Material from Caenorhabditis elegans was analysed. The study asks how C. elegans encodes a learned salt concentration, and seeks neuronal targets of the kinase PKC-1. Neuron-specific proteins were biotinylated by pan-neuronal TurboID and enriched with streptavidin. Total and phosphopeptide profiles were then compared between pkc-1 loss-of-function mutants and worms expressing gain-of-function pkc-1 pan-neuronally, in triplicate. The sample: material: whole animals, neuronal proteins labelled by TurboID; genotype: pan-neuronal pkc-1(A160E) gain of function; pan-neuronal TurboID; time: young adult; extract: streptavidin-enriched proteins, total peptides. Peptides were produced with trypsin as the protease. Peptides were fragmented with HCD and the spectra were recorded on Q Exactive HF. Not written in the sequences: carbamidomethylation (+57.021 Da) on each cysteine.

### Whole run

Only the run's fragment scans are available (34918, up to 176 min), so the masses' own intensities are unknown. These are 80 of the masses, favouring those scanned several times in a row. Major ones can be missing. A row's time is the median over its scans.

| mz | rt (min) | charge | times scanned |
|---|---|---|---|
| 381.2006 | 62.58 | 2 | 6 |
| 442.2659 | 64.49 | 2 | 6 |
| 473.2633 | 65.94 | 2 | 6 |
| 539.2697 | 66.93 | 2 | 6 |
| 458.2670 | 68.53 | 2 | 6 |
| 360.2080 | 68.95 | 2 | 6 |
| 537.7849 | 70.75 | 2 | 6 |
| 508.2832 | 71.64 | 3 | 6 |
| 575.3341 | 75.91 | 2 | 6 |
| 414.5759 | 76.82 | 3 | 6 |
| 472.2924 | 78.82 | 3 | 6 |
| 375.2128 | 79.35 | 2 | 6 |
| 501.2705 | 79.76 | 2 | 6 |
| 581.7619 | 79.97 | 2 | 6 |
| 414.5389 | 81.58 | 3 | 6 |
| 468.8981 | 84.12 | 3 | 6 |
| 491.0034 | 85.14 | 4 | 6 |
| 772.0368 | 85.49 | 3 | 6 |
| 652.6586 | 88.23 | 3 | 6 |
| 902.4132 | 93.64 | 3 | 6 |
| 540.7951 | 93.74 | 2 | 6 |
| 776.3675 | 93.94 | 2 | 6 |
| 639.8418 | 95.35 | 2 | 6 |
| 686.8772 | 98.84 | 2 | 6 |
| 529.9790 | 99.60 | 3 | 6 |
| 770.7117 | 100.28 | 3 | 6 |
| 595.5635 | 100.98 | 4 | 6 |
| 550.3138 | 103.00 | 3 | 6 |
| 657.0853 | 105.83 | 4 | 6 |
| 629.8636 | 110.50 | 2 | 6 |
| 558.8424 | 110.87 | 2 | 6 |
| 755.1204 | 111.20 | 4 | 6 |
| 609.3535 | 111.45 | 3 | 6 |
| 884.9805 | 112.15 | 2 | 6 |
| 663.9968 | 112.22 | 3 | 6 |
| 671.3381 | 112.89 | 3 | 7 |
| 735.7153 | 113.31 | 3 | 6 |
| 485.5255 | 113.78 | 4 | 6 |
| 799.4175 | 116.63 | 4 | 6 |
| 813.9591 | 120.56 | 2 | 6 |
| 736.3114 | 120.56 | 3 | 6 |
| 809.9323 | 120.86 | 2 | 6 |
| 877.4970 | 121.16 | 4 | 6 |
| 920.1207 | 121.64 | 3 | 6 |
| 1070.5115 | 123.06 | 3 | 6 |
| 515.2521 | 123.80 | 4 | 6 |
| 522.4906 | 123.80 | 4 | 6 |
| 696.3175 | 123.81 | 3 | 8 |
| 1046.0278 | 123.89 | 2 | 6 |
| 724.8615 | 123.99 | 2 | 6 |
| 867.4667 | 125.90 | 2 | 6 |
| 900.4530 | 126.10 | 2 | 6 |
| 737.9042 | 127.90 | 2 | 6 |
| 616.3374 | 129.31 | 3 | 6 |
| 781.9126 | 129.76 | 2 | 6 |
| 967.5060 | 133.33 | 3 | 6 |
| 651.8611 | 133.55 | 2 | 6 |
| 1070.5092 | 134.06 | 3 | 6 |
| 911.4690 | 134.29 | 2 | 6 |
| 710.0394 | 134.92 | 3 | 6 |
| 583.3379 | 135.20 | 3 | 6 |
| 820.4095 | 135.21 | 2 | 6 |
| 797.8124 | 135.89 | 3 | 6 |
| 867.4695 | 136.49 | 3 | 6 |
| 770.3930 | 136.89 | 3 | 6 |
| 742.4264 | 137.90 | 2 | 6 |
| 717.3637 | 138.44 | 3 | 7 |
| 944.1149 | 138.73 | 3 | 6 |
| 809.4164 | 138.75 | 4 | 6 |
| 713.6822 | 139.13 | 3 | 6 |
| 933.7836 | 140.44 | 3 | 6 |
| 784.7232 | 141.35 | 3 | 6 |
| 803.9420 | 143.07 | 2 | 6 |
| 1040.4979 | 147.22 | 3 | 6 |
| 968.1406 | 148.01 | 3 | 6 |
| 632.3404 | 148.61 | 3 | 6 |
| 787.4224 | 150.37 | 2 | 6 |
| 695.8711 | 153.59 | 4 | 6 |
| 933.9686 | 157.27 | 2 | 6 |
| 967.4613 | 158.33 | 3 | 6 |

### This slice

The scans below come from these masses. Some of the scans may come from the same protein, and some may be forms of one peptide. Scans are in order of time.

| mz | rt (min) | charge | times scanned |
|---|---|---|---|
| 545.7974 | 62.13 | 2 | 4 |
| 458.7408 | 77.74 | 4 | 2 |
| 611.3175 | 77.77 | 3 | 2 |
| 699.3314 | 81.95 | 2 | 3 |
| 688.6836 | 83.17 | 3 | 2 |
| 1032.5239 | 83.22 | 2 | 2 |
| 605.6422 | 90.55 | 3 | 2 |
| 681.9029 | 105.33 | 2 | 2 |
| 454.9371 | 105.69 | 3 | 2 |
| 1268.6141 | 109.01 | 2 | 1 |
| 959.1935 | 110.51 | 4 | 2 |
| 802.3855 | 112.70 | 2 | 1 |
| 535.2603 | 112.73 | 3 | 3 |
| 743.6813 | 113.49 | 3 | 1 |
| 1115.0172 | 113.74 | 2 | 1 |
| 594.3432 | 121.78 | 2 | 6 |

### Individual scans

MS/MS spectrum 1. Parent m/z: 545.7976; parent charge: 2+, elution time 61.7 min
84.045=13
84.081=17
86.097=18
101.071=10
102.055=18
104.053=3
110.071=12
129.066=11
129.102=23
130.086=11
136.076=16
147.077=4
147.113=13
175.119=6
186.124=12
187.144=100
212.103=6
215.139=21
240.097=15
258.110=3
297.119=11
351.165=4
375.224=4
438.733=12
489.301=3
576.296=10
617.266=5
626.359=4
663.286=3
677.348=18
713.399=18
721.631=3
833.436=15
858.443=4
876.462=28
Candidate peptides:
1) TIYSHTQIK (99%)
Peak annotations:
y_1	147.113
y_4	489.301
y_5	626.359
y_6	713.399
y_7	876.462
y_7(2+)	438.733
b_2	215.139
y_1-H2O	129.102
y_1-NH3	130.086
y_7-H2O	858.443
a_2	187.144
imm Q-NH3	84.045
imm K-NH3	84.081
imm L/I	86.097
imm Q	101.071
imm H	110.071
imm Y	136.076
Likely interfering peptide: EQGVTSNLDK (2+), giving b_2 258.110, y_3 375.224, y_5 576.296, y_6 677.348, y_8 833.436

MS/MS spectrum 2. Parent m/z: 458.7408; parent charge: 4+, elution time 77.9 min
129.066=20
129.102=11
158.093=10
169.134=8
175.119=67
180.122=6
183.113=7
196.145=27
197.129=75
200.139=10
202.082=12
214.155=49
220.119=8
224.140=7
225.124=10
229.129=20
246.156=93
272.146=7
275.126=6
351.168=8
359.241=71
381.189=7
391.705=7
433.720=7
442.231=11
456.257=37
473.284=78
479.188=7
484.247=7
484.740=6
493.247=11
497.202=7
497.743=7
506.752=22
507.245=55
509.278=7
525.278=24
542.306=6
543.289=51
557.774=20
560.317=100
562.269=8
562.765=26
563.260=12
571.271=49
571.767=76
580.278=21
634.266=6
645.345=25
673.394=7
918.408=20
Candidate peptides:
1) QIGNLHHTEEISNLAR (90%)
Peak annotations:
y_1	175.119
y_2	246.156
y_3	359.241
y_3(2+)	180.122
y_4	473.284
y_5	560.317
y_6	673.394
b_10(2+)	580.278
y_1-NH3	158.093
y_2-NH3	229.129
y_4-NH3	456.257
y_5-H2O	542.306
y_5-NH3	543.289
y_5-NH3(2+)	272.146
b_2-H2O	224.140
b_2-NH3	225.124
b_5-NH3	509.278
b_6-H2O	645.345
b_7-H2O(2+)	391.705
b_8-H2O(2+)	442.231
b_9-H2O(2+)	506.752
b_9-NH3(2+)	507.245
b_10-H2O(2+)	571.271
b_10-NH3(2+)	571.767
a_2	214.155
internal-SN	202.082
internal-HH	275.126
internal-HTEE	497.202

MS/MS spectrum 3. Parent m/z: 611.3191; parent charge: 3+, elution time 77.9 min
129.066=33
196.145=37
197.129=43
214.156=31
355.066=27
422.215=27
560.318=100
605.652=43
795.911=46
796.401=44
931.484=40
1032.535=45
Candidate peptides:
1) QIGNLHHTEEISNLAR (90%)
Peak annotations:
y_5	560.318
y_8	931.484
y_9	1032.535
y_14(2+)	795.911
a_2	214.156
precursor-NH3(3+)	605.652
internal-GNLH	422.215

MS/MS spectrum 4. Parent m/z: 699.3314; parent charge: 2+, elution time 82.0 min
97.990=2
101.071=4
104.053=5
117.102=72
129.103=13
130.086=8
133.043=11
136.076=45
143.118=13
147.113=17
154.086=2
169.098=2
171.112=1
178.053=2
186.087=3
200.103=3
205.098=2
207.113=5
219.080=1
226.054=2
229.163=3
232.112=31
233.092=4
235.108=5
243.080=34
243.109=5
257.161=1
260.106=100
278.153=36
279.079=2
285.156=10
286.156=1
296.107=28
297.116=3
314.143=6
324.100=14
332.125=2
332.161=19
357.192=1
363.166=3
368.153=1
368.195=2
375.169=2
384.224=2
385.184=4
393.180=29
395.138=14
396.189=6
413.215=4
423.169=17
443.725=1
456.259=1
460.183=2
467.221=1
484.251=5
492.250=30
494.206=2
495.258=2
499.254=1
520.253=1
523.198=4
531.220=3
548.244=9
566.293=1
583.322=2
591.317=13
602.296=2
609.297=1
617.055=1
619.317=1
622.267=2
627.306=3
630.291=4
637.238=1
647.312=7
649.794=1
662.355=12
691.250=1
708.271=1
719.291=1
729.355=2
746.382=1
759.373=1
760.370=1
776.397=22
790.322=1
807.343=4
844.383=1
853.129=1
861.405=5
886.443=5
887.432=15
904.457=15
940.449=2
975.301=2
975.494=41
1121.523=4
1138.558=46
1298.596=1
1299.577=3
Candidate peptides:
1) VCYAQNAVVDMK (99%)
Peak annotations:
y_1	147.113
y_2	278.153
y_3	393.180
y_4	492.250
y_5	591.317
y_6	662.355
y_7	776.397
y_8	904.457
y_9	975.494
y_10	1138.558
y_11	1298.596
y_11(2+)	649.794
b_2	260.106
b_3	423.169
b_4	494.206
b_5	622.267
b_7	807.343
y_1-H2O	129.103
y_1-NH3	130.086
y_3-H2O	375.169
y_7-NH3	759.373
y_8-H2O	886.443
y_8-NH3	887.432
y_8-H2O(2+)	443.725
y_10-NH3	1121.523
b_7-NH3	790.322
a_2	232.112
internal-AV-CO	143.118
internal-AV	171.112
internal-NA	186.087
internal-AQ	200.103
internal-YA-CO	207.113
internal-YA	235.108
internal-QN	243.109
internal-NAV	285.156
internal-CY-CO	296.107
internal-CY	324.100
internal-YAQ	363.166
internal-NAVV	384.224
internal-AQNA	385.184
internal-CYA	395.138
internal-QNAV	413.215
internal-CYAQ	523.198
imm Q	101.071
imm M	104.053
imm C(cam)	133.043
imm Y	136.076

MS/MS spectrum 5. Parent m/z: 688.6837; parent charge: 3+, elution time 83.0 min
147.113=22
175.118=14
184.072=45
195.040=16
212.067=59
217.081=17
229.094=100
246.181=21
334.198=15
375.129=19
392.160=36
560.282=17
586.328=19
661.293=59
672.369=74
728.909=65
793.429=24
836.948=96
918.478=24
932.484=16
Candidate peptides:
1) NNYSEITASGLRPTGQEVK (90%)
Peak annotations:
y_1	147.113
y_2	246.181
y_11(2+)	586.328
y_13(2+)	672.369
y_14(2+)	728.909
y_15(2+)	793.429
y_16(2+)	836.948
y_17(2+)	918.478
b_2	229.094
b_3	392.160
b_2-NH3	212.067
b_3-NH3	375.129
internal-SE	217.081

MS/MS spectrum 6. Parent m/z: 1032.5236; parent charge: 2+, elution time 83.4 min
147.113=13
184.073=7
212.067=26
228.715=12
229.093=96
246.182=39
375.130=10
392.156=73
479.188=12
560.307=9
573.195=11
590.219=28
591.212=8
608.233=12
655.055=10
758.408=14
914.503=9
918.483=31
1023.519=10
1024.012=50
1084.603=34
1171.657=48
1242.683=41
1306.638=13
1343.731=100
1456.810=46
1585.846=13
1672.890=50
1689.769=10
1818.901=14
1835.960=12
Same neutral mass as scan 5, in a different charge state and at about the same time. The peaks in common include scan 5's b_2, b_3, y_1, y_2 and y_17(2+).
Candidate peptides:
1) NNYSEITASGLRPTGQEVK (99%)
Peak annotations:
y_1	147.113
y_2	246.182
y_5	560.307
y_7	758.408
y_8	914.503
y_10	1084.603
y_11	1171.657
y_12	1242.683
y_13	1343.731
y_14	1456.810
y_15	1585.846
y_16	1672.890
y_17	1835.960
y_17(2+)	918.483
b_2	229.093
b_3	392.156
b_4	479.188
b_5	608.233
b_12	1306.638
y_17-NH3	1818.901
b_2-NH3	212.067
b_3-NH3	375.130
b_5-H2O	590.219
b_5-NH3	591.212
precursor-H2O(2+)	1023.519
precursor-NH3(2+)	1024.012

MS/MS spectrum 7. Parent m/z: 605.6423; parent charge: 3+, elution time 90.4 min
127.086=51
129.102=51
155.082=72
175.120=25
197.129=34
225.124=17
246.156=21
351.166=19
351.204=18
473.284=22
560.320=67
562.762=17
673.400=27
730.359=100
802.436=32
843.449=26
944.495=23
Relative to scan 2, the neutral mass is about 17.03 Da lighter. Recurring here: scan 2's y_1, y_2, y_4, y_5 and y_6.
Candidate peptides:
1) [Gln->pyro-Glu]-QIGNLHHTEEISNLAR (90%)
Peak annotations:
y_1	175.120
y_2	246.156
y_4	473.284
y_5	560.320
y_6	673.400
b_2	225.124
y_15-H2O(2+)	843.449
b_10-H2O(2+)	562.762
a_2	197.129

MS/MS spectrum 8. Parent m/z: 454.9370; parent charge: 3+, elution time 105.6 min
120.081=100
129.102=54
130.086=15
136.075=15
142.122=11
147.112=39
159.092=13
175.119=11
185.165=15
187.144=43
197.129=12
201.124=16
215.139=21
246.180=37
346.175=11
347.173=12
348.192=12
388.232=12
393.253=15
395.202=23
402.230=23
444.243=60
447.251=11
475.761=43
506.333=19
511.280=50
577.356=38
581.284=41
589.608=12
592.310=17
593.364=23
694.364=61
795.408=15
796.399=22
Candidate peptides:
1) KTDVINVSIFVK (99%)
Peak annotations:
y_1	147.112
y_2	246.180
y_3	393.253
y_3(2+)	197.129
y_4	506.333
y_5	593.364
b_4	444.243
y_1-H2O	129.102
y_1-NH3	130.086
internal-SIF	348.192
imm F	120.081

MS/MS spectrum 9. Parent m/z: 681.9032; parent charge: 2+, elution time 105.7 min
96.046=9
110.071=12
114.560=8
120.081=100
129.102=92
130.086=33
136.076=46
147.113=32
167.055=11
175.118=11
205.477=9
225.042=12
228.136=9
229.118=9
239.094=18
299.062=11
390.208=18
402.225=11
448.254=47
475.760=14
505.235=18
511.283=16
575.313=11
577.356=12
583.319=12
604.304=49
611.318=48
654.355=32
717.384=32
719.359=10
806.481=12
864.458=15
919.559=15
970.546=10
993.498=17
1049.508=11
Candidate peptides:
1) KTDVINVSIFVK (90%)
Peak annotations:
y_1	147.113
y_7	806.481
y_8	919.559
b_9	970.546
y_1-H2O	129.102
y_1-NH3	130.086
b_6-NH3	654.355
imm F	120.081

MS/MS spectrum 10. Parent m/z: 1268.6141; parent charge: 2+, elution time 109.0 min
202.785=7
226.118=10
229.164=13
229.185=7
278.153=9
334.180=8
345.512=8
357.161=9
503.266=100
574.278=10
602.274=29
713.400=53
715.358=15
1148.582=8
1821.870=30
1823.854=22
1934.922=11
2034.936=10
Candidate peptides:
1) YVAMHISAEEGSIGNTYPLPQMK (90%)
Peak annotations:
y_2	278.153
y_4	503.266
y_6	713.400
y_10	1148.582
y_17	1821.870
b_3	334.180
b_5	602.274
b_6	715.358
b_17	1823.854
a_5	574.278
internal-PQ	226.118
internal-PQM	357.161

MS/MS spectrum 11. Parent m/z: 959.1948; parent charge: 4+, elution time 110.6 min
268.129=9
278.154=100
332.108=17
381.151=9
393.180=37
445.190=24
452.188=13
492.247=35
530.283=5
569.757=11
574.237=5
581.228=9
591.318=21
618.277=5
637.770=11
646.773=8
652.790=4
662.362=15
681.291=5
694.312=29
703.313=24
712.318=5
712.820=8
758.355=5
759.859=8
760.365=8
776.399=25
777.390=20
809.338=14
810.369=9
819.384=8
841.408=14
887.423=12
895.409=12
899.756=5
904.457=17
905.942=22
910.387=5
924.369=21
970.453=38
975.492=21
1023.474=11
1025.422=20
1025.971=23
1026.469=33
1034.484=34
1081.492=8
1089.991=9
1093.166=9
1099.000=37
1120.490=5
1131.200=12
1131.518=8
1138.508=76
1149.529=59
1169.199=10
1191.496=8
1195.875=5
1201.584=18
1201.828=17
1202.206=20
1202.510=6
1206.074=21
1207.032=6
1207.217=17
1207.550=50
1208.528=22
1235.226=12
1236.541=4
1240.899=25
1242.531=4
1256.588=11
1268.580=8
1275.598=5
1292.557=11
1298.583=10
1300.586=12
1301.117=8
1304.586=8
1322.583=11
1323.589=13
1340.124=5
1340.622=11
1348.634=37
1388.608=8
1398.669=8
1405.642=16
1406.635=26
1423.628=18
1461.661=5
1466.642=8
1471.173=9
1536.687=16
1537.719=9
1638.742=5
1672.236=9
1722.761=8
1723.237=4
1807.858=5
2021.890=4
Against scan 4, this peptide measures about 2436.10 Da heavier. Recurring here: scan 4's y_3, y_4, y_5, y_6, y_7, y_8, y_9 and y_11.
Candidate peptides:
1) ITDDLEAHQDPSTLTEQEEQRVCYAQNAVVDMK (99%)
Peak annotations:
y_2	278.154
y_3	393.180
y_4	492.247
y_5	591.318
y_6	662.362
y_7	776.399
y_8	904.457
y_9	975.492
y_11	1298.583
y_13(2+)	777.390
y_14(2+)	841.408
y_15(2+)	905.942
y_16(2+)	970.453
y_17(2+)	1034.484
y_18(2+)	1099.000
y_19(2+)	1149.529
y_20(2+)	1206.074
y_21(2+)	1256.588
y_28(2+)	1638.742
y_31(3+)	1207.217
y_32(3+)	1240.899
b_4	445.190
b_7	758.355
b_8	895.409
b_9	1023.474
b_10	1138.508
b_10(2+)	569.757
b_11(2+)	618.277
b_12	1322.583
b_13	1423.628
b_13(2+)	712.318
b_15(2+)	819.384
b_22(2+)	1268.580
y_8-NH3	887.423
y_17-NH3(2+)	1025.971
y_18-H2O(2+)	1089.991
y_23-NH3(2+)	1340.124
y_25-NH3(2+)	1461.661
b_10-H2O	1120.490
b_12-H2O	1304.586
b_12-H2O(2+)	652.790
b_13-H2O	1405.642
b_13-H2O(2+)	703.313
b_14-H2O(2+)	759.859
b_15-H2O(2+)	810.369
internal-TDD	332.108
internal-HQD	381.151
internal-AHQD	452.188
b_13(2+) iso1	712.820
b_14-H2O(2+) iso1	760.365
y_17-NH3(2+) iso1	1026.469
y_31(3+) iso1	1207.550
b_12 iso1	1323.589
y_23-NH3(2+) iso1	1340.622
b_13-H2O iso1	1406.635

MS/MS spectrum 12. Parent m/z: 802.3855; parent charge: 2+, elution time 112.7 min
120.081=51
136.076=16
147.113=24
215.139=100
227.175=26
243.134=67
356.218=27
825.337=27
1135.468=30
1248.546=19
Candidate peptides:
1) EILLFYHSMCYK (90%)
Peak annotations:
y_1	147.113
y_6	825.337
y_8	1135.468
y_9	1248.546
b_2	243.134
b_3	356.218
a_2	215.139
internal-IL	227.175
imm F	120.081
imm Y	136.076

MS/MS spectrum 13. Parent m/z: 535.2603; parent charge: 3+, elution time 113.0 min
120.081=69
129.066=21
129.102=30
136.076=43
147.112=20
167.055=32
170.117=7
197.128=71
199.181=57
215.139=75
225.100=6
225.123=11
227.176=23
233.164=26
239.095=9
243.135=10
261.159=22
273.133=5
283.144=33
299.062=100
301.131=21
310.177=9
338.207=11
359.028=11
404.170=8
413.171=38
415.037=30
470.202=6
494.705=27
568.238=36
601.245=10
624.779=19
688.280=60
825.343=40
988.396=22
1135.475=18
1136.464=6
The same neutral mass as scan 12, at another charge and at about the same time. Recurring here: that scan's b_2, y_1, y_6 and y_8.
Candidate peptides:
1) EILLFYHSMCYK (99%)
Peak annotations:
y_1	147.112
y_2	310.177
y_3	470.202
y_4	601.245
y_4(2+)	301.131
y_5	688.280
y_6	825.343
y_6(2+)	413.171
y_7	988.396
y_7(2+)	494.705
y_8	1135.475
y_8(2+)	568.238
y_9(2+)	624.779
b_2	243.135
y_1-H2O	129.102
y_6-H2O(2+)	404.170
b_2-H2O	225.123
b_3-H2O	338.207
a_2	215.139
internal-IL-CO	199.181
internal-HS	225.100
internal-IL	227.176
internal-LF-CO	233.164
internal-LF	261.159
imm F	120.081
imm Y	136.076

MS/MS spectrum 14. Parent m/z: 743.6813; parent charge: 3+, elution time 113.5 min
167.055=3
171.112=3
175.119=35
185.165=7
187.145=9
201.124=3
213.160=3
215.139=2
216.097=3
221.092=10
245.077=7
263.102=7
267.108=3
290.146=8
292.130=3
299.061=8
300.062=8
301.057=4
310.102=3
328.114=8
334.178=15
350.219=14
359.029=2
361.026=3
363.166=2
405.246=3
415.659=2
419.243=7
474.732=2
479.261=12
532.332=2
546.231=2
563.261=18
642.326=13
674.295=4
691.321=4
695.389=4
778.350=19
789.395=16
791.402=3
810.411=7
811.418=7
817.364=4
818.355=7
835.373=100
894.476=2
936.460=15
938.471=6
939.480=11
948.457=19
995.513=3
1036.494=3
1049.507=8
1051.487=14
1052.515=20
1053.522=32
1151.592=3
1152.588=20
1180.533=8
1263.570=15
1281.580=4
Candidate peptides:
1) VIHEYFFDETIGSQCLDR (99%)
Peak annotations:
y_1	175.119
y_2	290.146
y_4	563.261
y_5	691.321
y_6	778.350
y_7	835.373
y_8	948.457
y_8(2+)	474.732
y_9	1049.507
b_2	213.160
b_3	350.219
b_4	479.261
b_5	642.326
b_6	789.395
b_7	936.460
b_8	1051.487
b_9	1180.533
b_10	1281.580
y_4-NH3	546.231
y_5-NH3	674.295
y_7-H2O	817.364
y_7-NH3	818.355
b_10-H2O	1263.570
a_2	185.165
internal-IG	171.112
internal-TI-CO	187.145
internal-TI	215.139
internal-SQ	216.097
internal-DE	245.077
internal-FD	263.102
internal-HE	267.108
Likely interfering peptide: YGIVNQDYIMLR (2+), giving b_2 221.092, b_3 334.178, y_3 419.243, y_5 695.389, y_7 938.471, y_8 1052.515, y_9 1151.592

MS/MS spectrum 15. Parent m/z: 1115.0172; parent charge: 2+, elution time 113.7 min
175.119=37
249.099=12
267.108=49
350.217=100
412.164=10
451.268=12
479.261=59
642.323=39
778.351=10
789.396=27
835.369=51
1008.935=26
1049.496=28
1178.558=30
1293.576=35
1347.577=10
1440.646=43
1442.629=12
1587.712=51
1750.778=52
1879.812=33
Same neutral mass as scan 14, at another charge and at about the same time. Recurring here: scan 14's b_3, b_4, b_5, b_6, y_1, y_6, y_7 and y_9.
Candidate peptides:
1) VIHEYFFDETIGSQCLDR (99%)
Peak annotations:
y_1	175.119
y_6	778.351
y_7	835.369
y_9	1049.496
y_10	1178.558
y_11	1293.576
y_12	1440.646
y_13	1587.712
y_14	1750.778
y_15	1879.812
y_16(2+)	1008.935
b_3	350.217
b_4	479.261
b_5	642.323
b_6	789.396
a_4	451.268
internal-HE-H2O	249.099
internal-HE	267.108

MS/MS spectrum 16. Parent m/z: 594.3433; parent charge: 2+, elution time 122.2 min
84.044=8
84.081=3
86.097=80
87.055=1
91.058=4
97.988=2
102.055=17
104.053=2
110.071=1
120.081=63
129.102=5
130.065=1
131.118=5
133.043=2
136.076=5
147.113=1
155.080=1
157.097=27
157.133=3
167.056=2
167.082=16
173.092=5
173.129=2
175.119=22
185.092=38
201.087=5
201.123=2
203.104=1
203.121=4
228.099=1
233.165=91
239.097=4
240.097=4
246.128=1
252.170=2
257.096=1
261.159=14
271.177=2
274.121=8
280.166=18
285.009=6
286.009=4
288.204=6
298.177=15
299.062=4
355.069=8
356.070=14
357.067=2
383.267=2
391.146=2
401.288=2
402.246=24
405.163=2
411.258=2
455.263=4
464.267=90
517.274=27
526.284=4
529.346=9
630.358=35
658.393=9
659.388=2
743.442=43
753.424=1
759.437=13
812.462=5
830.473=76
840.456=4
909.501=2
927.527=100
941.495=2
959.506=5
Candidate peptides:
1) FIPSLLDNLR (99%)
Peak annotations:
y_1	175.119
y_2	288.204
y_3	402.246
y_4	517.274
y_5	630.358
y_6	743.442
y_7	830.473
y_8	927.527
y_8(2+)	464.267
b_2	261.159
y_2-NH3	271.177
y_7-H2O	812.462
y_8-H2O(2+)	455.263
a_2	233.165
internal-PS-CO	157.097
internal-PS-H2O	167.082
internal-SL-CO	173.129
internal-PS	185.092
internal-SL	201.123
internal-IPS-H2O	280.166
internal-IPS	298.177
internal-IPSL	411.258
internal-PSLLD	526.284
imm L/I	86.097
imm N	87.055
imm F	120.081

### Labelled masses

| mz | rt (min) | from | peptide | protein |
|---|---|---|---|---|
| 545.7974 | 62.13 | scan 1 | TIYSHTQIK | pod-2 |
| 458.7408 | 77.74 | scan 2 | QIGNLHHTEEISNLAR | pod-2 |
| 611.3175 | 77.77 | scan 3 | QIGNLHHTEEISNLAR | pod-2 |
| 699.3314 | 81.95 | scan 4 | VCYAQNAVVDMK | pod-2 |
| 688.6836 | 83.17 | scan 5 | NNYSEITASGLRPTGQEVK | pod-2 |
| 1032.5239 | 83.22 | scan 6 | NNYSEITASGLRPTGQEVK | pod-2 |
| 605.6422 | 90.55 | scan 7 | [Gln->pyro-Glu]-QIGNLHHTEEISNLAR | pod-2 |
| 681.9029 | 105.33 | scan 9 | KTDVINVSIFVK | pod-2 |
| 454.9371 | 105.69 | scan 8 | KTDVINVSIFVK | pod-2 |
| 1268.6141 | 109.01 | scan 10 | YVAMHISAEEGSIGNTYPLPQMK | pod-2 |
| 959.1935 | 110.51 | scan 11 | ITDDLEAHQDPSTLTEQEEQRVCYAQNAVVDMK | pod-2 |
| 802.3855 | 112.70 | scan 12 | EILLFYHSMCYK | pod-2 |
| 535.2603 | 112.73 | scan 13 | EILLFYHSMCYK | pod-2 |
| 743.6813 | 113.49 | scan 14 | VIHEYFFDETIGSQCLDR | pod-2 |
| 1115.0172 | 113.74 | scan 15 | VIHEYFFDETIGSQCLDR | pod-2 |
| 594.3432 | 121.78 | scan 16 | FIPSLLDNLR | pod-2 |

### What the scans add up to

- Scans 1, 2, 3, 4, 5, 6, 7, 8, 9, 10, 11, 12, 13, 14, 15 and 16: 10 peptides of Acetyl-CoA carboxylase (pod-2, H2L0M0). These scans cover residues 980-988, 1009-1065, 1083-1123 and 1184-1228 of its 2165 residues.